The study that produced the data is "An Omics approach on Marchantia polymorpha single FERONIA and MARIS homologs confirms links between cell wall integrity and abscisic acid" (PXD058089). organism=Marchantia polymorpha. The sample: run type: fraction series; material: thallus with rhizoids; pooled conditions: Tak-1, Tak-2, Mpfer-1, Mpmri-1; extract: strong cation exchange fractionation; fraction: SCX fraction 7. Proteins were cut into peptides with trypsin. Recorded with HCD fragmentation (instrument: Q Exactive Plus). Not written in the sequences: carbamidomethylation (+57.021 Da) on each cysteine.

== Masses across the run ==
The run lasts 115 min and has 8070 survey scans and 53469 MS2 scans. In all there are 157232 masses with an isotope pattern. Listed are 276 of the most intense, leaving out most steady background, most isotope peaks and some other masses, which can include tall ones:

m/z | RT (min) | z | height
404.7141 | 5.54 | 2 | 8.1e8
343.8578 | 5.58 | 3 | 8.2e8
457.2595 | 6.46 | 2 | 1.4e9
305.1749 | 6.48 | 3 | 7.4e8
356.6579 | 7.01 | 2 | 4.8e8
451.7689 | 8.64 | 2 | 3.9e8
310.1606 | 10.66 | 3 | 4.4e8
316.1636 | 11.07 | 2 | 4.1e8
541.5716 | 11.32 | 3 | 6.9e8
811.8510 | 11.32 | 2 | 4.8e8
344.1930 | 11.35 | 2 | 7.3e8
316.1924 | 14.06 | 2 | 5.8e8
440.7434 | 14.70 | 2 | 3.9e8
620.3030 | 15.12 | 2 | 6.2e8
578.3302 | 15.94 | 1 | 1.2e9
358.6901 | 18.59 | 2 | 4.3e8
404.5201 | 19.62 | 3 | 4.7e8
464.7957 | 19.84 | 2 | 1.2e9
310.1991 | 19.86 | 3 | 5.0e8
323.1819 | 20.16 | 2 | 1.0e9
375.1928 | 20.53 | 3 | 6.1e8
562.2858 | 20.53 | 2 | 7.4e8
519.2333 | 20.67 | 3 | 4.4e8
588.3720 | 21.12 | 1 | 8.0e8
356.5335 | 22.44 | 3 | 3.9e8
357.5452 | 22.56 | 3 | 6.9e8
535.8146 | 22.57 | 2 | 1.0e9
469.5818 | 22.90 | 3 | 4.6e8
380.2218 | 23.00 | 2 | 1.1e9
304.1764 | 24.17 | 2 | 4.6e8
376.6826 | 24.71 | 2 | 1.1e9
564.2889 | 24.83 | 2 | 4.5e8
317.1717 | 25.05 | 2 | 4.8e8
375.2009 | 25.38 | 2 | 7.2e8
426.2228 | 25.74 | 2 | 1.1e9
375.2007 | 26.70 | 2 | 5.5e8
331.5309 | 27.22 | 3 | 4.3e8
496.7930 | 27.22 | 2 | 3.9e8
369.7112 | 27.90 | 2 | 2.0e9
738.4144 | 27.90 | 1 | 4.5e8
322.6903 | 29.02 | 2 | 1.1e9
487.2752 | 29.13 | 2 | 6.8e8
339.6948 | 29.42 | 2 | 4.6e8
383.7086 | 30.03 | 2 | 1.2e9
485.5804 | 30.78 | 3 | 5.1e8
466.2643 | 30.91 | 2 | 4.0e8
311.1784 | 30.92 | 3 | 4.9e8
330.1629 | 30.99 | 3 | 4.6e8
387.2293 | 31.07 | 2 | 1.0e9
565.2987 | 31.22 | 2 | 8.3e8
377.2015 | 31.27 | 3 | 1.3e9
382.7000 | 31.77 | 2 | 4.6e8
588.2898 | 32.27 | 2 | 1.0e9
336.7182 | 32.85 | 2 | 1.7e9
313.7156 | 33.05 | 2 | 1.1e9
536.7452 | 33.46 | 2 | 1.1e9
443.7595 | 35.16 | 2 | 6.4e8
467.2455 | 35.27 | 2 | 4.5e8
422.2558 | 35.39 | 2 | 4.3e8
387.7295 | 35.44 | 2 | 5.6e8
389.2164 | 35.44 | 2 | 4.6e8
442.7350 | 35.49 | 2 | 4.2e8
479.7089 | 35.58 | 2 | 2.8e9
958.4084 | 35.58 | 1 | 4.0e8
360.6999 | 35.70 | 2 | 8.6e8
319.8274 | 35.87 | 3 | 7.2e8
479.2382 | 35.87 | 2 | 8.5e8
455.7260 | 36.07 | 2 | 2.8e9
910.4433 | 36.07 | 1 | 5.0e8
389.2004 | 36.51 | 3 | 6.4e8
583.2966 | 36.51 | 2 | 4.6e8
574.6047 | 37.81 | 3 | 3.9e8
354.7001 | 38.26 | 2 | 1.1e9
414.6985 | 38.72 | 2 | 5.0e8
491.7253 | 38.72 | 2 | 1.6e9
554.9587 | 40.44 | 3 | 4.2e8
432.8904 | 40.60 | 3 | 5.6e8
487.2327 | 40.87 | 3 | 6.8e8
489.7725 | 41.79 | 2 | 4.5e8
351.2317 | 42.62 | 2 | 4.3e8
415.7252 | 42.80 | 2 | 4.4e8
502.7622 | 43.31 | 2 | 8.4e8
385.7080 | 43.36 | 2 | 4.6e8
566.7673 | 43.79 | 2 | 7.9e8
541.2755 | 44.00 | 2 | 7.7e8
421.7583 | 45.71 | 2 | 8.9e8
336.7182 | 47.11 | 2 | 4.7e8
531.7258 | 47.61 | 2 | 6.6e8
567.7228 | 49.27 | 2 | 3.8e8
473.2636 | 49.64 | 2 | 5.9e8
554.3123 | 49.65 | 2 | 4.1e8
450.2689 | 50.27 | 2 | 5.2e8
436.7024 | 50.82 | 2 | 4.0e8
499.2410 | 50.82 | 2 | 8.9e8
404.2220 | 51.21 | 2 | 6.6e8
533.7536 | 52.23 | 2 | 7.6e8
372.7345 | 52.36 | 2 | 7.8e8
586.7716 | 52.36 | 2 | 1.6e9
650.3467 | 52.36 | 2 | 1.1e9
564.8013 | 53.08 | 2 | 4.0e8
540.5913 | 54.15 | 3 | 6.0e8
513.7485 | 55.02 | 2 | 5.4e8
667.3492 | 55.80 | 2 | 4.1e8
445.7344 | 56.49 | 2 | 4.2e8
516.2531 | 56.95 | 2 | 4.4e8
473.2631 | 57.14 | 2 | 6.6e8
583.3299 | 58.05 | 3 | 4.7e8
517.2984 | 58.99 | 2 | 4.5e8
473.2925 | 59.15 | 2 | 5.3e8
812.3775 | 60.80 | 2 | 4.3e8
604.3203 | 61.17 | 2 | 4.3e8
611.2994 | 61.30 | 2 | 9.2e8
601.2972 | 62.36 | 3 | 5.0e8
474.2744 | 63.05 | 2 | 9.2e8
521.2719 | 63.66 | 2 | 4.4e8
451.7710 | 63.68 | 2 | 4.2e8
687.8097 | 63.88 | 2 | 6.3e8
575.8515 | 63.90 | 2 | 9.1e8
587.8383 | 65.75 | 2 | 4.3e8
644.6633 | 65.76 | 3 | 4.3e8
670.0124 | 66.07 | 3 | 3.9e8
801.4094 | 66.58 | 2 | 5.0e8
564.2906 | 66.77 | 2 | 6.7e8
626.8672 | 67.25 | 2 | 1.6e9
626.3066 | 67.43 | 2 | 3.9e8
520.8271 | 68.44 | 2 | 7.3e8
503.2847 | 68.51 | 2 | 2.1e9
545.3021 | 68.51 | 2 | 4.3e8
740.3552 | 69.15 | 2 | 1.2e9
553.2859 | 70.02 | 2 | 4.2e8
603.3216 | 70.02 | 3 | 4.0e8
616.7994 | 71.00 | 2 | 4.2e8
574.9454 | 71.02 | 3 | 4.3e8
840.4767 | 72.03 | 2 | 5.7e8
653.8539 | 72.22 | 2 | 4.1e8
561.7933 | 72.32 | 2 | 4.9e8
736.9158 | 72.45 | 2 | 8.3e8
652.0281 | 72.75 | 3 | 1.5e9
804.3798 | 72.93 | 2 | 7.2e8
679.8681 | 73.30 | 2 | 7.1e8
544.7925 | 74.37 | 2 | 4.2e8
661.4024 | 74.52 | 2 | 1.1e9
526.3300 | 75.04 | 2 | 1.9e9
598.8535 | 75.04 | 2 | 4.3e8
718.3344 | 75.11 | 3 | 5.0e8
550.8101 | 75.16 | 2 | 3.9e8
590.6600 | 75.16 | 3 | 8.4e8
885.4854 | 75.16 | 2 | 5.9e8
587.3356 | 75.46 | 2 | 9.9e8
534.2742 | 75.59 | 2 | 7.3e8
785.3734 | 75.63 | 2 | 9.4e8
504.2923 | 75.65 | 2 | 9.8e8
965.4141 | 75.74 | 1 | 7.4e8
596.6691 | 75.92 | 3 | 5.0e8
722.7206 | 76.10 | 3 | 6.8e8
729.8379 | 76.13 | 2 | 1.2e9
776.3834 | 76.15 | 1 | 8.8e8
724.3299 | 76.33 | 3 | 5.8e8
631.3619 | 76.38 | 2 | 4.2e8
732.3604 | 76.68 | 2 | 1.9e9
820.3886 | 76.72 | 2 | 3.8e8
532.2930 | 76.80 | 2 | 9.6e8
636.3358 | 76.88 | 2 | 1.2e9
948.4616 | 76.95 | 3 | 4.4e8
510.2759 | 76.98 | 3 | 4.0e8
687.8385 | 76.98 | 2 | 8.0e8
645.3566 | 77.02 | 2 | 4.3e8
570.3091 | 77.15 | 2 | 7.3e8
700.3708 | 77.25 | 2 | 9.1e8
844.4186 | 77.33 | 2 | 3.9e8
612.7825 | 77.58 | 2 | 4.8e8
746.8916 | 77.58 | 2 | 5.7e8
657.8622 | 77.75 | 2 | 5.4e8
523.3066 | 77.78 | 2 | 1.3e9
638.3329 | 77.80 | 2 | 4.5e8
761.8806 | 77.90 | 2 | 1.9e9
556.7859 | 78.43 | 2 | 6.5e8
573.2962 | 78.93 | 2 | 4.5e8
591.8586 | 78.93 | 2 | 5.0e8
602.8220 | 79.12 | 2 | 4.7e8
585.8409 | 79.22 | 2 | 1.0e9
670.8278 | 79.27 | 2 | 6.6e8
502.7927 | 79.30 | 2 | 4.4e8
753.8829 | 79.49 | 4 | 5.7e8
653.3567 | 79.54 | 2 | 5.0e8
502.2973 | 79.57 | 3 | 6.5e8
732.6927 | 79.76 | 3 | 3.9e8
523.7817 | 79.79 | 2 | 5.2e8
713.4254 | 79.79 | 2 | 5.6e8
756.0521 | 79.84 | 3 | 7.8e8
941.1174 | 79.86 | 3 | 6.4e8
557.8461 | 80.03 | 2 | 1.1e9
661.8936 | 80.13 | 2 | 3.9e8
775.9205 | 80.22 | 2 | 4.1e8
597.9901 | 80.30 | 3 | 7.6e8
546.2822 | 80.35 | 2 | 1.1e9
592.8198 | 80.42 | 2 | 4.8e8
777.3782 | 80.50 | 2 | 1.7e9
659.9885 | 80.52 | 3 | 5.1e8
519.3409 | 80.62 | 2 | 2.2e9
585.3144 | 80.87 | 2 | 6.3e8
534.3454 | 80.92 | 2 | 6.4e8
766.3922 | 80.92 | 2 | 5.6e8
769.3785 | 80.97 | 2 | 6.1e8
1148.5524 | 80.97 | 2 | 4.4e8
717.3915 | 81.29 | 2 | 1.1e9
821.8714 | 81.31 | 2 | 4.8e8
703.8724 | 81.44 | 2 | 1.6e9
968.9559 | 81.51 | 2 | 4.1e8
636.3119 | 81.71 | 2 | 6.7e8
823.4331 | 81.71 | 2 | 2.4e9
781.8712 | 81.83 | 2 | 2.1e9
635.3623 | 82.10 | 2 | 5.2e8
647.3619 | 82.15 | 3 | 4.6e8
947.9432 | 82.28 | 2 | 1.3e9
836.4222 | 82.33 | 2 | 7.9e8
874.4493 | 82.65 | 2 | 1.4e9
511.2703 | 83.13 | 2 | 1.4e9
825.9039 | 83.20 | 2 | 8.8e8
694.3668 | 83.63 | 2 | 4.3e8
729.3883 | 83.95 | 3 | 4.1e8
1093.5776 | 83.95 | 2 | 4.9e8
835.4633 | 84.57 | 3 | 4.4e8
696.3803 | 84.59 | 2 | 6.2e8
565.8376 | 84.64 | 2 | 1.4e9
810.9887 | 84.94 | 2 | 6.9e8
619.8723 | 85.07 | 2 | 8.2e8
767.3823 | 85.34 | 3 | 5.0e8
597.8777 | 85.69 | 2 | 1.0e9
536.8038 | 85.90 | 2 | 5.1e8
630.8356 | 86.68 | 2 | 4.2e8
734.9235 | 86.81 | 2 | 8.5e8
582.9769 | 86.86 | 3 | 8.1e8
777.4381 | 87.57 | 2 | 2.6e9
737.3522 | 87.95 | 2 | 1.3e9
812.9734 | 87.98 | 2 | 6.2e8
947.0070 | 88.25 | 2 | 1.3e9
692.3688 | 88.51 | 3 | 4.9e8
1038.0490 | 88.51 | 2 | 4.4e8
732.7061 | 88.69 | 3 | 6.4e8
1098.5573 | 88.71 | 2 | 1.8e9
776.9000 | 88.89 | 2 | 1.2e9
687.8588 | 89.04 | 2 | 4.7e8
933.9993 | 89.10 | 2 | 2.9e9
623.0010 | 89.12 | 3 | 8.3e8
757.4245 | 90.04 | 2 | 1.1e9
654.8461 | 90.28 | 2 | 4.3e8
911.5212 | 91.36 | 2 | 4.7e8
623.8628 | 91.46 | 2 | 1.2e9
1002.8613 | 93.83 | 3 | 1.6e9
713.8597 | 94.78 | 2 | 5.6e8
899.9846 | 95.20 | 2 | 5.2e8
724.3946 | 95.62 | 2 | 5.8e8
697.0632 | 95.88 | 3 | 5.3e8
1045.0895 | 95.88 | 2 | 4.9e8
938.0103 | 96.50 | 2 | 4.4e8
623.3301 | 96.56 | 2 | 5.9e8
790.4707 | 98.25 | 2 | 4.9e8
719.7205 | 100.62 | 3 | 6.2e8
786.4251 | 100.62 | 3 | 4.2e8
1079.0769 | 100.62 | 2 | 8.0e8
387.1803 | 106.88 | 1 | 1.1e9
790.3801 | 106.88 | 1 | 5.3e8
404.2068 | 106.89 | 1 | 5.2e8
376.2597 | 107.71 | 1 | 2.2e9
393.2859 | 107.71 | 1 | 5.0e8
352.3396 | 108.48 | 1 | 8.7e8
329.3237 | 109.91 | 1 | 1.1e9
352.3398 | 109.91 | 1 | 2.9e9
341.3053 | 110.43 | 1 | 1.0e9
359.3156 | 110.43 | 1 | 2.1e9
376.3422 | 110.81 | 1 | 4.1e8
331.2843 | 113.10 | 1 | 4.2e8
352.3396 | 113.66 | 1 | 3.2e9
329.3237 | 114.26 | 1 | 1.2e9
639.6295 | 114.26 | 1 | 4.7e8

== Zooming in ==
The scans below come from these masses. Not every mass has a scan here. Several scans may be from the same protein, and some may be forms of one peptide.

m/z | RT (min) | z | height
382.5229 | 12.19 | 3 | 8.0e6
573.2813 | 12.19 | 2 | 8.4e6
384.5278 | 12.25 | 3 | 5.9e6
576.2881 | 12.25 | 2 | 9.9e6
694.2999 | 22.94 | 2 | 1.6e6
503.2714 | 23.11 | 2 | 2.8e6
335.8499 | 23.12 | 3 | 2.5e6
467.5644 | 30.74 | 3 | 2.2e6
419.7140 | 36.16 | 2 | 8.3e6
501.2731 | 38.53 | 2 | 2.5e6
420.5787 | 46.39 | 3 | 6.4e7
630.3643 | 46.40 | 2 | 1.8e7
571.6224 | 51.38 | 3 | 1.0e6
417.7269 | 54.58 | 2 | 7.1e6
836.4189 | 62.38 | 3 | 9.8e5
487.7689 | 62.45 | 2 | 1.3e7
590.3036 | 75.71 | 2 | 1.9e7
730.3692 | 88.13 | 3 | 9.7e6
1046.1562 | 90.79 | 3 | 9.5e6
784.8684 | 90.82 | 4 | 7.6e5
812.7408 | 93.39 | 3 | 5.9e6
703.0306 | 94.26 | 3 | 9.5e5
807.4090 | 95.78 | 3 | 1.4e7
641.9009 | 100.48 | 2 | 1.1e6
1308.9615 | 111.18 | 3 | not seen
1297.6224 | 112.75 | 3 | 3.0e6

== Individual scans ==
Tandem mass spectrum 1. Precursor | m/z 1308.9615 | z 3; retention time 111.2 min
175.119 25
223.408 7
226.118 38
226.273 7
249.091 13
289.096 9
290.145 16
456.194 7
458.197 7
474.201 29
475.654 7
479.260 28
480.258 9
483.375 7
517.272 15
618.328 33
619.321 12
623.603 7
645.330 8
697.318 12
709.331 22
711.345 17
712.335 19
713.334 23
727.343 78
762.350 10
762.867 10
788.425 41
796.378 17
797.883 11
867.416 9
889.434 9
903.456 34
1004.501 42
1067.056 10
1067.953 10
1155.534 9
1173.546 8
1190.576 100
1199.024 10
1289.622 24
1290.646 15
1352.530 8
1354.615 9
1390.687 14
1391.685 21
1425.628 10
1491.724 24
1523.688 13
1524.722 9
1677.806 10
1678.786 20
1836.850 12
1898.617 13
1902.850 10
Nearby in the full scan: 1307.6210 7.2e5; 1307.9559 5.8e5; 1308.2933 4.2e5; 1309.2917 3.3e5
Assigned peaks: no ion series assigned
Putative peptide: not identified

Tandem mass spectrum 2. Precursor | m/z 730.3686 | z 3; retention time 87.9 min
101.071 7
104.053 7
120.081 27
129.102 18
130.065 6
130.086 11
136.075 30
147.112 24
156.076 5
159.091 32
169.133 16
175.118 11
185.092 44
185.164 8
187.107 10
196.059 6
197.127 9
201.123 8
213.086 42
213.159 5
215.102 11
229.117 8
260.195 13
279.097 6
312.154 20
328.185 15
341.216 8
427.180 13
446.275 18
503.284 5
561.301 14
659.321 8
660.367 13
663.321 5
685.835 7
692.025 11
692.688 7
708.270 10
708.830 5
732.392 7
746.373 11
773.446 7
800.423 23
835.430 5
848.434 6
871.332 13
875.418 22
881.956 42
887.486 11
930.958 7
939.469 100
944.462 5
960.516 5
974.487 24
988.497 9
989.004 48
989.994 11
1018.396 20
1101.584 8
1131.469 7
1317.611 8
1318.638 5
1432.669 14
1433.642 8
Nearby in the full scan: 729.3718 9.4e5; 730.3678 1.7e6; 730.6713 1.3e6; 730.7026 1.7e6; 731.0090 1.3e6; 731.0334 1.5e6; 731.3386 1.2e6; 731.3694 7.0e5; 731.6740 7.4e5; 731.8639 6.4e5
Assigned peaks: y1 +K at 147.112, y2 +L at 260.195, y3 +W at 446.275, y4 +D at 561.301, y5 +V at 660.367, y6 +L at 773.446, y7 +N at 887.486, y14(2+) at 800.423, y15(2+) +Y at 881.956, y16(2+) +D at 939.469, y17(2+) +V at 989.004, y18(3+) +P at 692.025, b2 +DP at 213.086, b3 +V at 312.154, b4 +D at 427.180, y1-18 at 129.102, y1-17 at 130.086, y16-17(2+) at 930.958, a2 at 185.092, int(PV-28) at 169.133, int(LV-28) at 185.164, int(VD-28) at 187.107, int(PV) at 197.127, int(EV-28) at 201.123, int(LV) at 213.159, int(VD) at 215.102, int(EV) at 229.117, int(DY) at 279.097, int(LVD) at 328.185, imm(Y) at 136.075, imm(W) at 159.091
Putative peptide: DPVDYSRPSGEVNLVDWLK
How sure: near certain
From: non-specific serine/threonine protein kinase (AXG93_4085s1070, A0A176WKD5)

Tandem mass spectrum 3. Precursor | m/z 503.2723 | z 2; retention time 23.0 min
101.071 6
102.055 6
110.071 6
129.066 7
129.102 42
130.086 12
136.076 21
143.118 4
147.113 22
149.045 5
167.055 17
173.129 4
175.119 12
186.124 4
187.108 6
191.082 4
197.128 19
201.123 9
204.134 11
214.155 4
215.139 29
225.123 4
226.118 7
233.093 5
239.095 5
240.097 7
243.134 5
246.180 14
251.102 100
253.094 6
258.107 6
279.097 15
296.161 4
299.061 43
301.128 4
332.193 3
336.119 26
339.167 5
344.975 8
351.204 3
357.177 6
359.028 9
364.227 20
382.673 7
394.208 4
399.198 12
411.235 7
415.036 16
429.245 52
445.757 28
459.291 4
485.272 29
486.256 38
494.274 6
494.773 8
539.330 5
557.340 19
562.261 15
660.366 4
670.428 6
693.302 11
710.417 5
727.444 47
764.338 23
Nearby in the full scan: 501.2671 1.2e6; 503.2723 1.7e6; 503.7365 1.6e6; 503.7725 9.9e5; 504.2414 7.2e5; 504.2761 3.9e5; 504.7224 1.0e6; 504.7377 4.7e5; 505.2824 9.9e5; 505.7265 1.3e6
Assigned peaks: y1 +K at 147.113, y2 +G at 204.134, y3 +Q at 332.193, y4 +P at 429.245, y5 +K at 557.340, y6 +L at 670.428, y7 +G at 727.444, y7(2+) at 364.227, y8(2+) +Y at 445.757, b2 +DY at 279.097, b3 +G at 336.119, y1-18 at 129.102, y1-17 at 130.086, y2-18 at 186.124, y2-17 at 187.108, y4-18 at 411.235, y7-17 at 710.417, a2 at 251.102, int(PQ) at 226.118, imm(Q) at 101.071, imm(Y) at 136.076
Putative peptide: DYGLKPQGK
How sure: near certain
From: J domain-containing protein (AXG93_2189s1230, A0A176WQV3)

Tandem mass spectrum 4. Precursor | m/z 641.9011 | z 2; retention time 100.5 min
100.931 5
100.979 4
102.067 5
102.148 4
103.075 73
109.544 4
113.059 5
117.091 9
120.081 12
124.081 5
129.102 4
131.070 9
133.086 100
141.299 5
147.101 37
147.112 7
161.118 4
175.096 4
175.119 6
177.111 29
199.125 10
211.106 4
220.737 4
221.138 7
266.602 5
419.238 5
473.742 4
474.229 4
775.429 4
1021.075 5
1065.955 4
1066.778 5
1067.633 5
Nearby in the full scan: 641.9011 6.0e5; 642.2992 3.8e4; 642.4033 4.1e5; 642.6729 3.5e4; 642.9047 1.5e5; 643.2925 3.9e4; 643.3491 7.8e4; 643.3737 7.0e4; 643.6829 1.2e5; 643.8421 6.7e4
Assigned peaks: no ion series assigned
Putative peptide: unknown

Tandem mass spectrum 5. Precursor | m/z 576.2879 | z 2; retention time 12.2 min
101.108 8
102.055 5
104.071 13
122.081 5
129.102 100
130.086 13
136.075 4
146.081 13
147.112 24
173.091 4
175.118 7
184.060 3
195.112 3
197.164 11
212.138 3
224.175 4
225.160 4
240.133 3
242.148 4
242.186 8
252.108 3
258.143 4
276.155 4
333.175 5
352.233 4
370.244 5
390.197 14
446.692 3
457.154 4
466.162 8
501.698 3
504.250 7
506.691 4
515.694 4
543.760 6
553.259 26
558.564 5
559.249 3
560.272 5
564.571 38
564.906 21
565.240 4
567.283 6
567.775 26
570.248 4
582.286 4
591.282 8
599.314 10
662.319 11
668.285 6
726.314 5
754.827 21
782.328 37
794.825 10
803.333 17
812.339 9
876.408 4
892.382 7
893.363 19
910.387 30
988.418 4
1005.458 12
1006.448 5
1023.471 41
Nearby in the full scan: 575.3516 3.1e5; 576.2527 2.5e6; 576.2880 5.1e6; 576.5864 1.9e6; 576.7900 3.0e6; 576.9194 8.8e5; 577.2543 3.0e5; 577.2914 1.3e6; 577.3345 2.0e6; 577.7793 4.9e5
Assigned peaks: y1 +K at 147.112, y2 +E at 276.155, y3 +G at 333.175, y4 +G at 390.197, y5 +Y at 553.259, y6 +D at 668.285, y7 +N at 782.328, y8 +Q at 910.387, y9 +L at 1023.471, b2 +KL at 242.186, b3 +Q at 370.244, b5 +ND at 599.314, b9 at 1005.458, y1-18 at 129.102, y1-17 at 130.086, y2-18 at 258.143, y8-18 at 892.382, y8-17 at 893.363, y8-18(2+) at 446.692, y9-17 at 1006.448, b2-18 at 224.175, b2-17 at 225.160, b3-18 at 352.233, b5-17 at 582.286, a1 at 101.108, p-18(2+) at 567.283, p-17(2+) at 567.775, int(LQ) at 242.148, imm(E) at 102.055, imm(Y) at 136.075
Putative peptide: KLQNDYGGEK
How sure: near certain
From: Mitochondrial pyruvate carrier (AXG93_2022s1060, A0A176VZD5)

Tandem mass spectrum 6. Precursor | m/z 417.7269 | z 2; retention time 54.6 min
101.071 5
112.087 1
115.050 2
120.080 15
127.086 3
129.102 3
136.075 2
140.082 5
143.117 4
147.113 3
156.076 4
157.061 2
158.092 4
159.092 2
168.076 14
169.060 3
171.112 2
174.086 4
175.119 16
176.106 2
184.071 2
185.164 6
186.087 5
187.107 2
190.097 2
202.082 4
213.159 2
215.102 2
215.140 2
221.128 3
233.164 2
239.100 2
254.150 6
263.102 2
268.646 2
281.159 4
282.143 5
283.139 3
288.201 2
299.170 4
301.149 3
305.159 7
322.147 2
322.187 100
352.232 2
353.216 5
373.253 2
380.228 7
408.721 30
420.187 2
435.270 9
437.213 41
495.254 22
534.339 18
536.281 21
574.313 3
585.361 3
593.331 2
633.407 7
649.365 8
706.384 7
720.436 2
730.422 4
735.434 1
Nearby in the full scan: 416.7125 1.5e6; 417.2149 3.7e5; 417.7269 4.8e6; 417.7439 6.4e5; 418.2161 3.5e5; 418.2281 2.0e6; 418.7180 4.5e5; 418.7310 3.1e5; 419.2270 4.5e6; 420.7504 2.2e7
Assigned peaks: y1 +R at 175.119, y2 +F at 322.187, y3 +D at 437.213, y4 +V at 536.281, y4(2+) at 268.646, y5 +L at 649.365, y6 +G at 706.384, b2 +QG at 186.087, b3 +L at 299.170, y2-17 at 305.159, y3-17 at 420.187, b2-18 at 168.076, b2-17 at 169.060, b3-18 at 281.159, b3-17 at 282.143, b4-18 at 380.228, b5-18 at 495.254, a1 at 101.071, a2 at 158.092, p-18(2+) at 408.721, int(GL-28) at 143.117, int(GL) at 171.112, int(LV-28) at 185.164, int(VD-28) at 187.107, int(LV) at 213.159, int(VD) at 215.102, int(DF) at 263.102, imm(R-17) at 112.087, imm(F) at 120.080
Putative peptide: QGLVDFR
How sure: near certain
From: Large ribosomal subunit protein uL1c (AXG93_3569s1030, A0A176WHA1)

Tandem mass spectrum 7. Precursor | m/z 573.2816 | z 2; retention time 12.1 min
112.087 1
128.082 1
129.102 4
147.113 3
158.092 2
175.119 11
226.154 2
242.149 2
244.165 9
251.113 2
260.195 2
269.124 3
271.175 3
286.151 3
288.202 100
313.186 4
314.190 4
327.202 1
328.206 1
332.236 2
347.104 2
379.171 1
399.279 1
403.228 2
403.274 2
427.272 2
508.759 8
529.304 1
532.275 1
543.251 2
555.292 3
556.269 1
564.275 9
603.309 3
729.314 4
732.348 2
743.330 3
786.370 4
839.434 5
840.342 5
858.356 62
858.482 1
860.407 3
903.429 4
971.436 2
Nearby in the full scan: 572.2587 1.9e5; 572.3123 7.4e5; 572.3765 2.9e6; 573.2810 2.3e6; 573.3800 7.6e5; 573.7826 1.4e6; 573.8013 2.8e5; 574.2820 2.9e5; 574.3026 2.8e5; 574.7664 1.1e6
Assigned peaks: y1 +R at 175.119, y2 +I at 288.202, y3 +D at 403.228, y4 +E at 532.275, y5 +A at 603.309, y6 +E at 732.348, y7 +Q at 860.407, y8(2+) +R at 508.759, b2 +ER at 286.151, b4 +QE at 543.251, b6 +AE at 743.330, b7 +D at 858.356, b8 +I at 971.436, y1-17 at 158.092, y2-17 at 271.175, b2-17 at 269.124, b7-18 at 840.342, p-18(2+) at 564.275, imm(R-17) at 112.087
Putative peptide: ERQEAEDIR
How sure: near certain
From: J domain-containing protein (AXG93_2189s1230, A0A176WQV3)

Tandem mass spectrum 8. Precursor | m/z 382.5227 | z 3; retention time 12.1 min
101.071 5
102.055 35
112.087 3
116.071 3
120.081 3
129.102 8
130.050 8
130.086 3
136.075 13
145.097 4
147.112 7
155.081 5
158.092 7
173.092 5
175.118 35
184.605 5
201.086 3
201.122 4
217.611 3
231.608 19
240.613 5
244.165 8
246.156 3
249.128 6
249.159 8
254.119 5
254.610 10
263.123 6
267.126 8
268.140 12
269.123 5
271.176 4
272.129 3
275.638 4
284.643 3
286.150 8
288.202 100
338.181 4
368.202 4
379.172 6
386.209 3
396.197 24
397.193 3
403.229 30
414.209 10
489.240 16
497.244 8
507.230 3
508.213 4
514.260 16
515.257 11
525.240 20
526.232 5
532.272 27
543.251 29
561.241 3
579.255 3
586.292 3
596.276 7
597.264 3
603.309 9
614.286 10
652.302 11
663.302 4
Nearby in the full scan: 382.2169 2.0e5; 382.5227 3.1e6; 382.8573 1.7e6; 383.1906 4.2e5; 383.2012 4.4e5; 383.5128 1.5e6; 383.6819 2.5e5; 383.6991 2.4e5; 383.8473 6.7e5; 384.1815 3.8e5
The same neutral mass as scan 7, in a different charge state and at about the same time. Recurring here: that scan's b2, b4, y1, y2, y3, y4 and y5.
Assigned peaks: y1 +R at 175.118, y2 +I at 288.202, y3 +D at 403.229, y4 +E at 532.272, y5 +A at 603.309, b2 +ER at 286.150, b3 +Q at 414.209, b4 +E at 543.251, b4(2+) at 272.129, b5 +A at 614.286, y1-17 at 158.092, y2-17 at 271.176, y4-18 at 514.260, b2-18 at 268.140, b2-17 at 269.123, b3-18 at 396.197, b4-18 at 525.240, b4-18(2+) at 263.123, b5-18 at 596.276, b5-17 at 597.264, a1 at 102.055, a4 at 515.257, a5 at 586.292, int(EA-28) at 173.092, int(EA) at 201.086, imm(Q) at 101.071, imm(R-17) at 112.087
Putative peptide: ERQEAEDIR
How sure: near certain
From: J domain-containing protein (AXG93_2189s1230, A0A176WQV3)

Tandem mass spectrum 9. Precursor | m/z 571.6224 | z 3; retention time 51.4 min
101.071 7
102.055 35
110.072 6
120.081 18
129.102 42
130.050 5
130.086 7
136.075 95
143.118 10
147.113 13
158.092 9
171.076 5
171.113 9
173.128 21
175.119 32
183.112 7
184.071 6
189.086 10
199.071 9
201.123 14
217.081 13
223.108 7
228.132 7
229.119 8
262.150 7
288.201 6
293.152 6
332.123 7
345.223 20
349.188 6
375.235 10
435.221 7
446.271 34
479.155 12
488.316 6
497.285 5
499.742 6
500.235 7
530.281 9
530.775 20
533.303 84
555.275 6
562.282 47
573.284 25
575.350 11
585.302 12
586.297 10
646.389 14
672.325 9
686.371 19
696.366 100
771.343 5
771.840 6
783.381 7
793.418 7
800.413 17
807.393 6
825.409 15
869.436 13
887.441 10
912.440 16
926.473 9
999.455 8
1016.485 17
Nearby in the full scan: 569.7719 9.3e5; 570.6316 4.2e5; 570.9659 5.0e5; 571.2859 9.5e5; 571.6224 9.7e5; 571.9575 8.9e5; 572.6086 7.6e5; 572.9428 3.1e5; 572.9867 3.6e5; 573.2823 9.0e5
Assigned peaks: y1 +R at 175.119, y2 +I at 288.201, y3 +G at 345.223, y4 +T at 446.271, y5 +S at 533.303, y6 +Y at 696.366, y7 +E at 825.409, y8 +S at 912.440, b5 at 573.284, b6 +L at 686.371, b7 +N at 800.413, b8 +S at 887.441, b9 +E at 1016.485, y1-17 at 158.092, y7-18 at 807.393, b5-18 at 555.275, b7-17 at 783.381, b8-18 at 869.436, b8-18(2+) at 435.221, b9-17 at 999.455, b9-18(2+) at 499.742, b9-17(2+) at 500.235, int(GI-28) at 143.118, int(ST-18) at 171.076, int(GI) at 171.113, int(TV-28) at 173.128, int(TV-18) at 183.112, int(ST) at 189.086, int(SE-18) at 199.071, int(TV) at 201.123, int(SE) at 217.081, int(LN) at 228.132, int(VE) at 229.119, imm(E) at 102.055, imm(Y) at 136.075
Putative peptide: KTVEDLNSEYSTGIR via the M+1 peak
How sure: near certain
From: J domain-containing protein (AXG93_2189s1230, A0A176WQV3)

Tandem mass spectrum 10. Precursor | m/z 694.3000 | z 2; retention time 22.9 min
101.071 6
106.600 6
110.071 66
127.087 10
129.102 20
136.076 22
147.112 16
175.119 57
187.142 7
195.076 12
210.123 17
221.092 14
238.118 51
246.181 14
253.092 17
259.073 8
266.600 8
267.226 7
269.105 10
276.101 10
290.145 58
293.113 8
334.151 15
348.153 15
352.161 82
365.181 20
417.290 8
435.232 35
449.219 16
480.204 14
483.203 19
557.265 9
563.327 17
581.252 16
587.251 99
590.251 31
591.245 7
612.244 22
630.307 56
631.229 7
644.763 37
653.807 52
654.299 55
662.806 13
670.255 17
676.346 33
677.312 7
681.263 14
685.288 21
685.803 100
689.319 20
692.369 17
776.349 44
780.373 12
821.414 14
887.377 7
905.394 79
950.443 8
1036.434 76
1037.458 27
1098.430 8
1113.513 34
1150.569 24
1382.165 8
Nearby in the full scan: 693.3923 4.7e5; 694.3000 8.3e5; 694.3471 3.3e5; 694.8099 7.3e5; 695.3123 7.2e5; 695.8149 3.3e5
Assigned peaks: y1 +R at 175.119, y2 +D at 290.145, y5 +GQD at 590.251, y6 +V at 689.319, y7 +S at 776.349, y8 +E at 905.394, y9 +M at 1036.434, y10(2+) +H at 587.251, y11(2+) +D at 644.763, b3 +VDH at 352.161, b4 +M at 483.203, b5 +E at 612.244, y8-18 at 887.377, b3-18 at 334.151, b6-18 at 681.263, p-18(2+) at 685.288, int(DH) at 253.092, int(HM) at 269.105, imm(Q) at 101.071, imm(H) at 110.071
Putative peptide: VDHMESVGQDDR
How sure: near certain
From: J domain-containing protein (AXG93_2189s1230, A0A176WQV3)
Probably co-isolated: QM[Oxidation]YEEEKPYR, charge 2, m/z 694.81; its peaks: b2 at 276.101, y3 at 435.232, y4 at 563.327, y5 at 692.369, y6 at 821.414, y8 at 1113.513

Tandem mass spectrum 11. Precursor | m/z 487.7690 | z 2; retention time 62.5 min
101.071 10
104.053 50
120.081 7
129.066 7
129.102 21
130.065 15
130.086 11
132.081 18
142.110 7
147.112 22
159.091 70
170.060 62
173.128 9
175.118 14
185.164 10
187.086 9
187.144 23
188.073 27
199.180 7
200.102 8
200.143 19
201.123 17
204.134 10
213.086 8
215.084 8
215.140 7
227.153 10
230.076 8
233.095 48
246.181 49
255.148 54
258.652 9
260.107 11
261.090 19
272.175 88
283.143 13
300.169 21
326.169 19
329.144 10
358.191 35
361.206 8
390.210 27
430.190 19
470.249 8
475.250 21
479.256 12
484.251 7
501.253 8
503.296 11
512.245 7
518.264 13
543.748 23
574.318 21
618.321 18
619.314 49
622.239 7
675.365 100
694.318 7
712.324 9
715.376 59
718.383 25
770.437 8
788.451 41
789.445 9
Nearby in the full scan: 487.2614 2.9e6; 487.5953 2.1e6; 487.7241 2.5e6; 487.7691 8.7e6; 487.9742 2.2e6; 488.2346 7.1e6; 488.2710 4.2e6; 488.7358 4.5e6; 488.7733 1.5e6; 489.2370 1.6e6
Assigned peaks: y1 +K at 147.112, y2 +V at 246.181, y3 +D at 361.206, y4 +N at 475.250, y5 +V at 574.318, y6 +T at 675.365, y7 +L at 788.451, b2 +WL at 300.169, y1-18 at 129.102, y1-17 at 130.086, y7-18 at 770.437, b6-17 at 712.324, a2 at 272.175, p-17(2+) at 479.256, int(VND) at 329.144, int(TVND) at 430.190, imm(W) at 159.091
Putative peptide: WLTVNDVK
How sure: near certain
From: J domain-containing protein (AXG93_2189s1230, A0A176WQV3)
Probably co-isolated: MEPDLWGK, charge 2, m/z 488.23; its peaks: y2 at 204.134, b2 at 261.090, y3 at 390.210, y4 at 503.296, y5 at 618.321, y6 at 715.376

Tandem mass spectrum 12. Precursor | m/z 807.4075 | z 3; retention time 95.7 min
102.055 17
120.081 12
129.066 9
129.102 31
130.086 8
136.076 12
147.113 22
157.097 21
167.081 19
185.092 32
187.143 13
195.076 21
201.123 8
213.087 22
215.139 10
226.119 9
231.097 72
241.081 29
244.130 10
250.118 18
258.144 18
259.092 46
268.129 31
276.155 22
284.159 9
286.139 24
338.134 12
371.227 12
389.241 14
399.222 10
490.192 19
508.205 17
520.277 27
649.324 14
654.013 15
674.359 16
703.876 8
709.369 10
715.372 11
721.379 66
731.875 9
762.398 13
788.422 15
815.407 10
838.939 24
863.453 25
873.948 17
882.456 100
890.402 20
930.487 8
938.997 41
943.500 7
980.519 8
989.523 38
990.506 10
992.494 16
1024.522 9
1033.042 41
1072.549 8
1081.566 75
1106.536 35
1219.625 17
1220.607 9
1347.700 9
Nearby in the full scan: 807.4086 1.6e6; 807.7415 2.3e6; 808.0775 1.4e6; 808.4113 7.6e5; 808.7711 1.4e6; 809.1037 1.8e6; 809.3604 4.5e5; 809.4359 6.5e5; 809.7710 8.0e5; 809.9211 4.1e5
Assigned peaks: y1 +K at 147.113, y2 +E at 276.155, y3 +L at 389.241, y4 +M at 520.277, y5 +E at 649.324, y6 +L at 762.398, y7 +T at 863.453, y8 +E at 992.494, y9 +N at 1106.536, y10 +L at 1219.625, y11(2+) +K at 674.359, y12(2+) +D at 731.875, y13(2+) +L at 788.422, y14(2+) +T at 838.939, y15(2+) +S at 882.456, y16(2+) +L at 938.997, y17(2+) +T at 989.523, y18(2+) +S at 1033.042, y19(2+) +P at 1081.566, y19(3+) at 721.379, b2 +EE at 259.092, y1-18 at 129.102, y1-17 at 130.086, y2-18 at 258.144, y3-18 at 371.227, y15-17(2+) at 873.948, y16-17(2+) at 930.487, y17-18(2+) at 980.519, y18-17(2+) at 1024.522, y19-18(2+) at 1072.549, b2-18 at 241.081, b3-18 at 338.134, a1 at 102.055, a2 at 231.097, int(PS-28) at 157.097, int(PS-18) at 167.081, int(PS) at 185.092, int(TL-28) at 187.143, int(LS) at 201.123, int(TL) at 215.139, int(DK) at 244.130, int(PST-18) at 268.129, int(PST) at 286.139, int(PSTL) at 399.222
Putative peptide: EEPSTLSTLDKLNETLEMLEK
How sure: near certain
From: Uncharacterized protein (AXG93_763s1000, A0A176WPL4)

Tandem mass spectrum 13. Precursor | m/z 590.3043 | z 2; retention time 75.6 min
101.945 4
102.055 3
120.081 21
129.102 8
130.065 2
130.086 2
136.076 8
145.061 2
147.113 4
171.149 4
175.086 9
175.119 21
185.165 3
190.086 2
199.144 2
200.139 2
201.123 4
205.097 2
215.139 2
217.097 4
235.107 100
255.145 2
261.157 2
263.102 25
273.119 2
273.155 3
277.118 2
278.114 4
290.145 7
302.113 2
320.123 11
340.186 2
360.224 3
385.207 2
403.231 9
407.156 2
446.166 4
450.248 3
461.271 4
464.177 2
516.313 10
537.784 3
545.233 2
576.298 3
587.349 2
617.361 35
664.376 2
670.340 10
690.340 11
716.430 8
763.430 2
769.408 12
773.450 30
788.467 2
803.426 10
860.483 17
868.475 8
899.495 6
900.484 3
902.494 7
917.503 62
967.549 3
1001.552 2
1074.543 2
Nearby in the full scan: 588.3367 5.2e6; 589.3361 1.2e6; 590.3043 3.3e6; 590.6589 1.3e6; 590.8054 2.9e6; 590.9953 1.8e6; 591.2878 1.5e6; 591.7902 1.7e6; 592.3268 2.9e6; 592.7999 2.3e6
Assigned peaks: y1 +R at 175.119, y2 +D at 290.145, y3 +I at 403.231, y4 +L at 516.313, y5 +T at 617.361, y6 +V at 716.430, y7 +G at 773.450, y8 +S at 860.483, y9 +G at 917.503, b2 +DF at 263.102, b3 +G at 320.123, b4 +S at 407.156, b5 +G at 464.177, y2-17 at 273.119, y9-18 at 899.495, y9-17 at 900.484, y9-18(2+) at 450.248, b3-18 at 302.113, b5-18 at 446.166, b6-18 at 545.233, a2 at 235.107, int(GS) at 145.061, int(VT) at 201.123, int(FG) at 205.097, int(TL) at 215.139, imm(F) at 120.081
Putative peptide: DFGSGVTLIDR
How sure: near certain
From: 4a-hydroxytetrahydrobiopterin dehydratase (AXG93_2415s1570, A0A176VWP9)
Probably co-isolated: KDSPLEVVVINDTGGVK, charge 3, m/z 590.66; its peaks: y1 at 147.113, y4 at 360.224, y5 at 461.271, y6 at 576.298, b6 at 670.340, y7 at 690.340, b7 at 769.408, y8 at 803.426, b8 at 868.475, y9 at 902.494, b9 at 967.549

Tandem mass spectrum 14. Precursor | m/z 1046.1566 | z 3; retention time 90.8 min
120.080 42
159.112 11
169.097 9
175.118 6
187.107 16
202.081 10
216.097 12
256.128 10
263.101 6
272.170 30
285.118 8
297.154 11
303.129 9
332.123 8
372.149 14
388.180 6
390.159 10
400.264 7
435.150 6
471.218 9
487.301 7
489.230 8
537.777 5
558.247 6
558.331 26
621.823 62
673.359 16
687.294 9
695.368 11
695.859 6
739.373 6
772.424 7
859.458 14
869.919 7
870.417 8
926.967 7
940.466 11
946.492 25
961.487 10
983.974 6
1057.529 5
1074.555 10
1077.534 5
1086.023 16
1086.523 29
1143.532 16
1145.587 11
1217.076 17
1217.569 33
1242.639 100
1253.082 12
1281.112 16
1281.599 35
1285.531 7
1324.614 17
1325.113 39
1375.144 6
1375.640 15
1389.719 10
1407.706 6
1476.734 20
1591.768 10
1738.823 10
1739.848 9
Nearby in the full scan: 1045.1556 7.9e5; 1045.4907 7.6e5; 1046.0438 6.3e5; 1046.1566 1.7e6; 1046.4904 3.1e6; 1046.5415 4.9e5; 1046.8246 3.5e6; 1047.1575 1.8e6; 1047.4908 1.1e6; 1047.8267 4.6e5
Assigned peaks: y1 +R at 175.118, y2 +P at 272.170, y3 +K at 400.264, y4 +S at 487.301, y5 +A at 558.331, y6 +D at 673.359, y7 +V at 772.424, y8 +S at 859.458, y9 +S at 946.492, y10 +Q at 1074.555, y10(2+) at 537.777, y11 +A at 1145.587, y12 +P at 1242.639, y12(2+) at 621.823, y13 +F at 1389.719, y13(2+) at 695.368, y14 +S at 1476.734, y15 +D at 1591.768, y16 +F at 1738.823, y16(2+) at 869.919, y18(2+) +DI at 983.974, y20(2+) +GF at 1086.023, y21(2+) +D at 1143.532, y22(2+) +F at 1217.076, y24(2+) +GA at 1281.112, y25(2+) +S at 1324.614, y26(2+) +T at 1375.144, b2 +VS at 187.107, b4 +SN at 388.180, b5 +T at 489.230, b13 at 1285.531, b2-18 at 169.097, b3-18 at 256.128, b5-18 at 471.218, b6-18 at 558.247, b8-17 at 687.294, a2 at 159.112, int(SN) at 202.081, int(NT) at 216.097, int(FD) at 263.101, int(SNT-18) at 285.118, int(PAQ) at 297.154, int(SNT) at 303.129, int(SSNT) at 390.159, int(DGFD) at 435.150, imm(F) at 120.080, y16(2+)+i at 870.417, y20(2+)+i at 1086.523, y22(2+)+i at 1217.569, y25(2+)+i at 1325.113, y26(2+)+i at 1375.640
Putative peptide: VSSNTSGAFDGFDIFDSFPAQSSVDASKPR
How sure: near certain
From: J domain-containing protein (AXG93_2189s1230, A0A176WQV3)

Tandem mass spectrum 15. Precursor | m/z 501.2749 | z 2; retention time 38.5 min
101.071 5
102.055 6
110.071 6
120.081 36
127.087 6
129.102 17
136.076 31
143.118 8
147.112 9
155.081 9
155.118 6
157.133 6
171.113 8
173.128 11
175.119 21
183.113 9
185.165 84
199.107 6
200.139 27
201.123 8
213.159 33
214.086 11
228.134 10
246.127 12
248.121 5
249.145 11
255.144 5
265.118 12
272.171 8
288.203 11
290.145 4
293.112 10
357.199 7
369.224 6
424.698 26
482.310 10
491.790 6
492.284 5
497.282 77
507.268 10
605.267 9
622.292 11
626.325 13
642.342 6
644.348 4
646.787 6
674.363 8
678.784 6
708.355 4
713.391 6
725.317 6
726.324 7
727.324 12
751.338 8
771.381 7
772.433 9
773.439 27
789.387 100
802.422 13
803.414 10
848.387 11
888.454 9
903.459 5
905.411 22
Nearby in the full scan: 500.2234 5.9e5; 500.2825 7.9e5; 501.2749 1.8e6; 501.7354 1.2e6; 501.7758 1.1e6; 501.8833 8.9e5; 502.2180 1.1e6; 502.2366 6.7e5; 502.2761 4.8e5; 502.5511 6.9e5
Assigned peaks: y1 +R at 175.119, y2 +P at 272.171, y4 +PQ at 497.282, y4(2+) at 249.145, y5 +E at 626.325, y6 +Y at 789.387, y7 +V at 888.454, b2 +LV at 213.159, y2-17 at 255.144, y6-18 at 771.381, a2 at 185.165, int(YE-28) at 265.118, int(YE) at 293.112, imm(Q) at 101.071, imm(E) at 102.055, imm(Y) at 136.076
Putative peptide: LVYEPQPR
How sure: very likely

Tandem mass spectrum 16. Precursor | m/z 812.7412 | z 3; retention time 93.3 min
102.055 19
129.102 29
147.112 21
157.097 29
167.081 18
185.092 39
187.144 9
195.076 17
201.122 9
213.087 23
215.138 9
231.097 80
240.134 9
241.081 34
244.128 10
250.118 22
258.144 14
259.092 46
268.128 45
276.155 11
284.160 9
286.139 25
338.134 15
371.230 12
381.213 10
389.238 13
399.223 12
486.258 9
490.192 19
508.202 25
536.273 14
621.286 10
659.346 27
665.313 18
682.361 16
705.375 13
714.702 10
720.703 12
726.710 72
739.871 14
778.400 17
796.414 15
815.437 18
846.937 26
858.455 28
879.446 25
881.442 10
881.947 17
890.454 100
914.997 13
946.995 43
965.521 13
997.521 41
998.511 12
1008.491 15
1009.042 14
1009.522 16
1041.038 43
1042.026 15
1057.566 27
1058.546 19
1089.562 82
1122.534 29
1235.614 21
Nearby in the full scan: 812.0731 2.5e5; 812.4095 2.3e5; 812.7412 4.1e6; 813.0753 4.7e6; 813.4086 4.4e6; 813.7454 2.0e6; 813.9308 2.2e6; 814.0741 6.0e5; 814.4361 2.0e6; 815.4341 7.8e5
Against scan 12, this peptide measures about 16.00 Da heavier. The peaks in common include scan 12's b2, y1, y2 and y3. Moved by the same mass: scan 12's y4 to 536.273, y5 to 665.313, y6 to 778.400, y7 to 879.446, y8 to 1008.491.
Assigned peaks: y1 +K at 147.112, y2 +E at 276.155, y3 +L at 389.238, y4 +M[Oxidation] at 536.273, y5 +E at 665.313, y6 +L at 778.400, y7 +T at 879.446, y8 +E at 1008.491, y9 +N at 1122.534, y10 +L at 1235.614, y11(2+) +K at 682.361, y12(2+) +D at 739.871, y13(2+) +L at 796.414, y14(2+) +T at 846.937, y15(2+) +S at 890.454, y16(2+) +L at 946.995, y17(2+) +T at 997.521, y18(2+) +S at 1041.038, y19(2+) +P at 1089.562, y19(3+) at 726.710, b2 +EE at 259.092, y1-18 at 129.102, y2-18 at 258.144, y3-18 at 371.230, y15-64(2+) at 858.455, y15-18(2+) at 881.442, y15-17(2+) at 881.947, y16-64(2+) at 914.997, y17-64(2+) at 965.521, y18-64(2+) at 1009.042, y19-64(2+) at 1057.566, b2-18 at 241.081, b3-18 at 338.134, a1 at 102.055, a2 at 231.097, int(PS-28) at 157.097, int(PS-18) at 167.081, int(PS) at 185.092, int(TL-28) at 187.144, int(LS) at 201.122, int(TL) at 215.138, int(DK) at 244.128, int(PST-18) at 268.128, int(PST) at 286.139, int(PSTL) at 399.223, int(PSTLS) at 486.258
Putative peptide: EEPSTLSTLDKLNETLEM[Oxidation]LEK
How sure: near certain
From: Uncharacterized protein (AXG93_763s1000, A0A176WPL4)

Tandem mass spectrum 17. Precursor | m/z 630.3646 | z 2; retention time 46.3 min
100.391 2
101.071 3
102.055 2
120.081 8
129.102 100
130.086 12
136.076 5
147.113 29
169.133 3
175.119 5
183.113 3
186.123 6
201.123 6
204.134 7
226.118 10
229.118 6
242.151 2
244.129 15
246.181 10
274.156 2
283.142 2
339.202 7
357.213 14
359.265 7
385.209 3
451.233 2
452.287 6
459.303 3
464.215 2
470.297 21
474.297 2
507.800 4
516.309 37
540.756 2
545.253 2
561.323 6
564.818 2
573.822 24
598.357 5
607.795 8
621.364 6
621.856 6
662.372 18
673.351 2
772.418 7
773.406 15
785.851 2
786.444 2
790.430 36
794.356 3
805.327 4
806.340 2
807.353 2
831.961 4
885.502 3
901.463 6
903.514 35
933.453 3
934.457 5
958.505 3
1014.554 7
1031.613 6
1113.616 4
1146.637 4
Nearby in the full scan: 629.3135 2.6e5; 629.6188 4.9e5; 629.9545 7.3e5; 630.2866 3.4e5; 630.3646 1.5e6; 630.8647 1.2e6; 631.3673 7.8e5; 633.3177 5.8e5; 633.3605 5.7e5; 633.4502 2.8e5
Assigned peaks: y1 +K at 147.113, y2 +V at 246.181, y3 +L at 359.265, y4 +D at 474.297, y5 +S at 561.323, y6 +T at 662.372, y7 +Q at 790.430, y8 +I at 903.514, y9 +K at 1031.613, y9(2+) at 516.309, y10 +D at 1146.637, y10(2+) at 573.822, b2 +ID at 229.118, b3 +K at 357.213, b4 +I at 470.297, b5 +Q at 598.357, b8 +TSD at 901.463, b8(2+) at 451.233, b9 +L at 1014.554, b10 +V at 1113.616, y1-18 at 129.102, y1-17 at 130.086, y7-18 at 772.418, y7-17 at 773.406, y8-18 at 885.502, y9-17(2+) at 507.800, y10-18(2+) at 564.818, b3-18 at 339.202, b4-18 at 452.287, b7-17(2+) at 385.209, a2 at 201.123, p-18(2+) at 621.364, p-17(2+) at 621.856, int(IQ) at 242.151, int(DK) at 244.129, imm(Q) at 101.071
Putative peptide: IDKIQTSDLVK
How sure: near certain
From: 4a-hydroxytetrahydrobiopterin dehydratase (AXG93_2415s1570, A0A176VWP9)

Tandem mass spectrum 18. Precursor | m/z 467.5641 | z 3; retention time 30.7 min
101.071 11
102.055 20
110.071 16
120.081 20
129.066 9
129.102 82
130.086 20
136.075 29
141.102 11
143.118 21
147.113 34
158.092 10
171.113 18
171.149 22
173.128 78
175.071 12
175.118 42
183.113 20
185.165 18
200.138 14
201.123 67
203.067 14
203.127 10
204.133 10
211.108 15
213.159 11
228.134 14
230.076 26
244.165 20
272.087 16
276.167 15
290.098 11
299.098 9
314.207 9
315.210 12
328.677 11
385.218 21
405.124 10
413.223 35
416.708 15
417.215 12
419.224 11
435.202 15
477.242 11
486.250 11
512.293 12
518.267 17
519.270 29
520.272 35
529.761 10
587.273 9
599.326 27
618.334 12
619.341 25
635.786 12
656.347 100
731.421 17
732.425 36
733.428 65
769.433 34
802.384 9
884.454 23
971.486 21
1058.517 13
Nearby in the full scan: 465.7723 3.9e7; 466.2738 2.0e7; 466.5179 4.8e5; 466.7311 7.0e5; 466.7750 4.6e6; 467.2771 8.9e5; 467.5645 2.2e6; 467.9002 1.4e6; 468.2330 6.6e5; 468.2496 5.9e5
Assigned peaks: y1 +R at 175.118, y2 +T at 276.167, y3 +H at 413.223, y4 +V at 512.293, y5 +S at 599.326, y6 +G at 656.347, y6(2+) at 328.677, y7 +L at 769.433, y7(2+) at 385.218, y8 +D at 884.454, y9 +S at 971.486, y9(2+) at 486.250, y10 +S at 1058.517, y10(2+) at 529.761, y11(2+) +D at 587.273, b2 +IN at 228.134, y1-17 at 158.092, y9-18(2+) at 477.242, y12-17(2+) at 635.786, b2-17 at 211.108, a2 at 200.138, int(DSS-18) at 272.087, int(DSS) at 290.098, int(DSSD) at 405.124, imm(H) at 110.071
Putative peptide: INDSSDLGSVHTR
How sure: near certain
From: Uncharacterized protein (Mp_1g23870, A0AAF6ATM2)

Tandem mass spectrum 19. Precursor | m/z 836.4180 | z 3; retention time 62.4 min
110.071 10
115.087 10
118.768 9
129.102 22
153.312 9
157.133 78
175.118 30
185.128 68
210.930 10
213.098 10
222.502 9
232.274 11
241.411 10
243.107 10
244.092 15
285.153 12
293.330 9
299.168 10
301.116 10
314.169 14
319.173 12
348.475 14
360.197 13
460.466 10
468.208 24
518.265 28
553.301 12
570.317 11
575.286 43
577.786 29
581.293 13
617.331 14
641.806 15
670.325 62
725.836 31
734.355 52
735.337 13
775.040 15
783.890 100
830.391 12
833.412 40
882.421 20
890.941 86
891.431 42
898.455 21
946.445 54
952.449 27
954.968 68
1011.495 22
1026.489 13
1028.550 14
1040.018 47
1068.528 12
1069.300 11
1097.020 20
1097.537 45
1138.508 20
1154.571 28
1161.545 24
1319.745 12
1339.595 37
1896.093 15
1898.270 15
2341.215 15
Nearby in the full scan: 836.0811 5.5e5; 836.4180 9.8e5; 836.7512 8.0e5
Assigned peaks: y1 +R at 175.118, y3 +GS at 319.173, y5 +AQ at 518.265, y6 +V at 617.331, y9 +GSH at 898.455, y10 +Q at 1026.489, y11 +A at 1097.537, y12 +G at 1154.571, y12(2+) at 577.786, y13(2+) +Q at 641.806, y14(2+) +G at 670.325, y15(2+) +Q at 734.355, y16(2+) +V at 783.890, y17(2+) +V at 833.412, y18(2+) +D at 890.941, y19(2+) +Q at 954.968, y20(2+) +L at 1011.495, y21(2+) +G at 1040.018, y22(2+) +N at 1097.020, y23(2+) +E at 1161.545, b2 +AL at 185.128, b3 +E at 314.169, y15-17(2+) at 725.836, y18-17(2+) at 882.421, y19-17(2+) at 946.445, b5-17 at 468.208, b6-17 at 581.293, a2 at 157.133, int(GQG) at 243.107, int(EN) at 244.092, int(NGL) at 285.153, int(GLQ) at 299.168, int(ENG) at 301.116, imm(H) at 110.071
Putative peptide: ALENGLQDVVQGQGAQGSHVAQGSR via the M+1 peak
How sure: near certain
From: RBR-type E3 ubiquitin transferase (AXG93_1629s1090, A0A176WF16)

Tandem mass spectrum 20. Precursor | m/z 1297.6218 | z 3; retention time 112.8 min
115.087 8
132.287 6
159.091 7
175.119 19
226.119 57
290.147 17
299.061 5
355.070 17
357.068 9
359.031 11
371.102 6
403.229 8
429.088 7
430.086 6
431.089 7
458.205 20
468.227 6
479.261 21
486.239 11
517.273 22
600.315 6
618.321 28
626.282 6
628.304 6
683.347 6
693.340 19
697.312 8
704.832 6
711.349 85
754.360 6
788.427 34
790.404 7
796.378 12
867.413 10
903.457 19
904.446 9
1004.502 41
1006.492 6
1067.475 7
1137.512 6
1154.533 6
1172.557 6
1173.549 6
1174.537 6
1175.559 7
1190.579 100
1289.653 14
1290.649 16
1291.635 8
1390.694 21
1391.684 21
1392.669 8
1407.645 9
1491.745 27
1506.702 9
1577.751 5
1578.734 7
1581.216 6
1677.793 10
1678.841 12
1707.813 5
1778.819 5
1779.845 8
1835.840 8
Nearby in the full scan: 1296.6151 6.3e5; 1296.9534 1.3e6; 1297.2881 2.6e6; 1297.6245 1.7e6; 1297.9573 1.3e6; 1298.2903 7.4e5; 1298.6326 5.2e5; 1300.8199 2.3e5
Assigned peaks: no ion series assigned
Putative peptide: no peptide assigned

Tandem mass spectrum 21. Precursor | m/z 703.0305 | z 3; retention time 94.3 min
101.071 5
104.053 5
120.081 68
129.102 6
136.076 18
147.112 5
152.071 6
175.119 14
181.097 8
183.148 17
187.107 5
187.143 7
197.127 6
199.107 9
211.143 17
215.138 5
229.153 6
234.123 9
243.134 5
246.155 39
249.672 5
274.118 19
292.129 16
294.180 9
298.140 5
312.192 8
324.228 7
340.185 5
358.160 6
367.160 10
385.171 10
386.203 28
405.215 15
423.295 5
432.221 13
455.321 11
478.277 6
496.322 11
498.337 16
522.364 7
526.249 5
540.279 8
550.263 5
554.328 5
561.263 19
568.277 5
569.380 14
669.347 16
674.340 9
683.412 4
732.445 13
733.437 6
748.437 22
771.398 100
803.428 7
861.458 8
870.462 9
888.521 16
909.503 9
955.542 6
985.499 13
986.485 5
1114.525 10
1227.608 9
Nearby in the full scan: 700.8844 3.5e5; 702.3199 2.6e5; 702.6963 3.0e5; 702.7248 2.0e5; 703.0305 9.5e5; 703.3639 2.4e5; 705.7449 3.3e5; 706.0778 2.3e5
Assigned peaks: y1 +R at 175.119, y2 +A at 246.155, y3(2+) +D at 181.097, y4 +A at 432.221, y5 +E at 561.263, y6 +L at 674.340, y7 +P at 771.398, y7(2+) at 386.203, y8 +V at 870.462, y9 +D at 985.499, y10 +E at 1114.525, y11 +I at 1227.608, b3 +GSF at 292.129, b4 +L at 405.215, b5 +Y at 568.277, b3-18 at 274.118, b5-18 at 550.263, b8-18 at 861.458, a5 at 540.279, int(PL-28) at 183.148, int(TI-28) at 187.143, int(VP) at 197.127, int(PT) at 199.107, int(PL) at 211.143, int(TI) at 215.138, int(IE) at 243.134, int(PTI-18) at 294.180, int(PTI) at 312.192, int(PLE) at 340.185, int(IED) at 358.160, int(PLEAD) at 526.249, int(PTIIED) at 669.347, imm(F) at 120.081, imm(Y) at 136.076
Putative peptide: GSFLYPTIIEDVPLEADAR via the M+1 peak
How sure: near certain
From: Large ribosomal subunit protein uL1c (AXG93_3569s1030, A0A176WHA1)

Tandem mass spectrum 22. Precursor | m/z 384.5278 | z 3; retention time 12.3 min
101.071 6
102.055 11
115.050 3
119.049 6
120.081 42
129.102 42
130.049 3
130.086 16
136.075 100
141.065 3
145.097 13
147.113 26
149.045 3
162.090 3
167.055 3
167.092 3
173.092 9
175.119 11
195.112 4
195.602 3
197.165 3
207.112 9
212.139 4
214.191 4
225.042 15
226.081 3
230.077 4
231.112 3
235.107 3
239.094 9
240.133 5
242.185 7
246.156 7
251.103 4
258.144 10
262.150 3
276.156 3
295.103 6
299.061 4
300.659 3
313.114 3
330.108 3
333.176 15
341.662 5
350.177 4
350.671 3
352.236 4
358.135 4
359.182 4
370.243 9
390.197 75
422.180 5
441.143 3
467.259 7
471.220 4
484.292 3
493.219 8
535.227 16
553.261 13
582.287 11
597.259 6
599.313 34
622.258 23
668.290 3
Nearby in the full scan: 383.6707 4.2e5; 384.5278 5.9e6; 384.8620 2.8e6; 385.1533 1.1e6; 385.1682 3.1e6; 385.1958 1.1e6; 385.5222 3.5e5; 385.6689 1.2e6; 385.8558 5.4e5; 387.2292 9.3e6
The same neutral mass as scan 5, in a different charge state and at about the same time. Recurring here: that scan's b3, b5, y1, y2, y3, y4, y5 and y6.
Assigned peaks: y1 +K at 147.113, y2 +E at 276.156, y3 +G at 333.176, y3(2+) at 167.092, y4 +G at 390.197, y4(2+) at 195.602, y5 +Y at 553.261, y6 +D at 668.290, b2 +KL at 242.185, b3 +Q at 370.243, b4 +N at 484.292, b5 +D at 599.313, y1-18 at 129.102, y1-17 at 130.086, y2-18 at 258.144, b3-18 at 352.236, b4-17 at 467.259, b5-17 at 582.287, a2 at 214.191, int(GG) at 115.050, int(ND) at 230.077, int(QND) at 358.135, int(LQND) at 471.220, imm(Q) at 101.071, imm(E) at 102.055, imm(Y) at 136.075
Putative peptide: KLQNDYGGEK
How sure: near certain
From: Mitochondrial pyruvate carrier (AXG93_2022s1060, A0A176VZD5)

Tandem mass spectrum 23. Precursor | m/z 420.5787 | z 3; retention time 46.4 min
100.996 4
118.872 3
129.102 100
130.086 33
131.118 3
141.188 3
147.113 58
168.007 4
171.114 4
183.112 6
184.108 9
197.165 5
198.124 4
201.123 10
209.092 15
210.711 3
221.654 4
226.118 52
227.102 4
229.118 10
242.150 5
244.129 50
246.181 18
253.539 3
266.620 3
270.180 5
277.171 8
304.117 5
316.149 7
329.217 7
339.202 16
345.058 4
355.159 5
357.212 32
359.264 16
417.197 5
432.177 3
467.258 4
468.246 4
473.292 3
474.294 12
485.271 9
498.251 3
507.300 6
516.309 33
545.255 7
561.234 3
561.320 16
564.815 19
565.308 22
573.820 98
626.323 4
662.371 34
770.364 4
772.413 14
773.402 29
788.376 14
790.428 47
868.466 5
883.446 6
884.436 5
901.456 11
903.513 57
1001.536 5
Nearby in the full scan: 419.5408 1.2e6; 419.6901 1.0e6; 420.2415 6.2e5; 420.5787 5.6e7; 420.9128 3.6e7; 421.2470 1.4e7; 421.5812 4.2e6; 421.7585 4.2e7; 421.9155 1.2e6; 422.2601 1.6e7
Same neutral mass as scan 17, at another charge and at about the same time. The peaks in common include that scan's y3, y4, y5, y6, y7, y8, y9(2+) and y10(2+).
Assigned peaks: y1 +K at 147.113, y2 +V at 246.181, y3 +L at 359.264, y4 +D at 474.294, y5 +S at 561.320, y6 +T at 662.371, y7 +Q at 790.428, y8 +I at 903.513, y9(2+) +K at 516.309, y10(2+) +D at 573.820, b2 +ID at 229.118, b3 +K at 357.212, b8 at 901.456, y1-18 at 129.102, y1-17 at 130.086, y7-18 at 772.413, y7-17 at 773.402, y9-18(2+) at 507.300, y10-18(2+) at 564.815, y10-17(2+) at 565.308, b3-18 at 339.202, b8-18 at 883.446, b8-17 at 884.436, a2 at 201.123, a3 at 329.217, int(IQ) at 242.150, int(DK) at 244.129, int(SDL) at 316.149, int(TSDL) at 417.197, int(DKIQ) at 485.271
Putative peptide: IDKIQTSDLVK
How sure: near certain
From: 4a-hydroxytetrahydrobiopterin dehydratase (AXG93_2415s1570, A0A176VWP9)

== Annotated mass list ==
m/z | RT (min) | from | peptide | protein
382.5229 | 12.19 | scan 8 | ERQEAEDIR | J domain-containing protein (A0A176WQV3)
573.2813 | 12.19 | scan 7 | ERQEAEDIR | J domain-containing protein (A0A176WQV3)
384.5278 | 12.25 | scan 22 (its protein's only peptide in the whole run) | KLQNDYGGEK | Mitochondrial pyruvate carrier (A0A176VZD5) (rests on one peptide)
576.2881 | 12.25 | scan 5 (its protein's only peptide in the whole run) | KLQNDYGGEK | Mitochondrial pyruvate carrier (A0A176VZD5) (rests on one peptide)
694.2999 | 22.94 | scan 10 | VDHMESVGQDDR | J domain-containing protein (A0A176WQV3)
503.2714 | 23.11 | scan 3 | DYGLKPQGK | J domain-containing protein (A0A176WQV3)
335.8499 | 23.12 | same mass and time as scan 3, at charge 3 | DYGLKPQGK | J domain-containing protein (A0A176WQV3)
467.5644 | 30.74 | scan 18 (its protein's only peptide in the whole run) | INDSSDLGSVHTR | Uncharacterized protein (A0AAF6ATM2) (rests on one peptide)
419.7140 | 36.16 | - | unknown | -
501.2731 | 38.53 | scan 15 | LVYEPQPR | -
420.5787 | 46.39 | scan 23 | IDKIQTSDLVK | 4a-hydroxytetrahydrobiopterin dehydratase (A0A176VWP9)
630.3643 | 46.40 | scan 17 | IDKIQTSDLVK | 4a-hydroxytetrahydrobiopterin dehydratase (A0A176VWP9)
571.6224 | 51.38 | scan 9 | KTVEDLNSEYSTGIR via the M+1 peak | J domain-containing protein (A0A176WQV3)
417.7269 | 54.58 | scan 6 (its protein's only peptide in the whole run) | QGLVDFR | Large ribosomal subunit protein uL1c (A0A176WHA1) (rests on one peptide)
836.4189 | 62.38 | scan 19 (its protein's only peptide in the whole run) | ALENGLQDVVQGQGAQGSHVAQGSR via the M+1 peak | RBR-type E3 ubiquitin transferase (A0A176WF16) (rests on one peptide)
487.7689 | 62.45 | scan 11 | WLTVNDVK | J domain-containing protein (A0A176WQV3)
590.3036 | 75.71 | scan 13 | DFGSGVTLIDR | 4a-hydroxytetrahydrobiopterin dehydratase (A0A176VWP9)
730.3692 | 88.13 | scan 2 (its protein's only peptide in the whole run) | DPVDYSRPSGEVNLVDWLK | non-specific serine/threonine protein kinase (A0A176WKD5) (rests on one peptide)
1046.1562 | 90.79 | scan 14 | VSSNTSGAFDGFDIFDSFPAQSSVDASKPR | J domain-containing protein (A0A176WQV3)
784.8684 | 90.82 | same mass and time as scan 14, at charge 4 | VSSNTSGAFDGFDIFDSFPAQSSVDASKPR | J domain-containing protein (A0A176WQV3)
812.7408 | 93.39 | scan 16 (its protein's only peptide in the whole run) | EEPSTLSTLDKLNETLEM[Oxidation]LEK | Uncharacterized protein (A0A176WPL4) (rests on one peptide)
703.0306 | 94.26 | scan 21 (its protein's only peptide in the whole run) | GSFLYPTIIEDVPLEADAR via the M+1 peak | Large ribosomal subunit protein uL1c (A0A176WHA1) (rests on one peptide)
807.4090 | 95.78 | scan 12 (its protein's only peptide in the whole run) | EEPSTLSTLDKLNETLEMLEK | Uncharacterized protein (A0A176WPL4) (rests on one peptide)
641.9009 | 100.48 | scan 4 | unknown | -
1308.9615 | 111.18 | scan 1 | unknown | -
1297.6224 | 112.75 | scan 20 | unknown | -

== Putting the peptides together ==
- Scans 3, 7, 8, 9, 10, 11 and 14: 6 peptides of J domain-containing protein (AXG93_2189s1230, A0A176WQV3). These scans cover residues 43-51, 275-304, 316-330, 419-426, 457-468 and 539-547 of its 949 residues.
- Scans 6 and 21: 2 peptides of Large ribosomal subunit protein uL1c (AXG93_3569s1030, A0A176WHA1). These scans cover residues 465-483 and 921-927 of its 1201 residues.
- Scans 13, 17 and 23: 2 peptides of 4a-hydroxytetrahydrobiopterin dehydratase (AXG93_2415s1570, A0A176VWP9). These scans cover residues 164-174 and 219-229 of its 235 residues.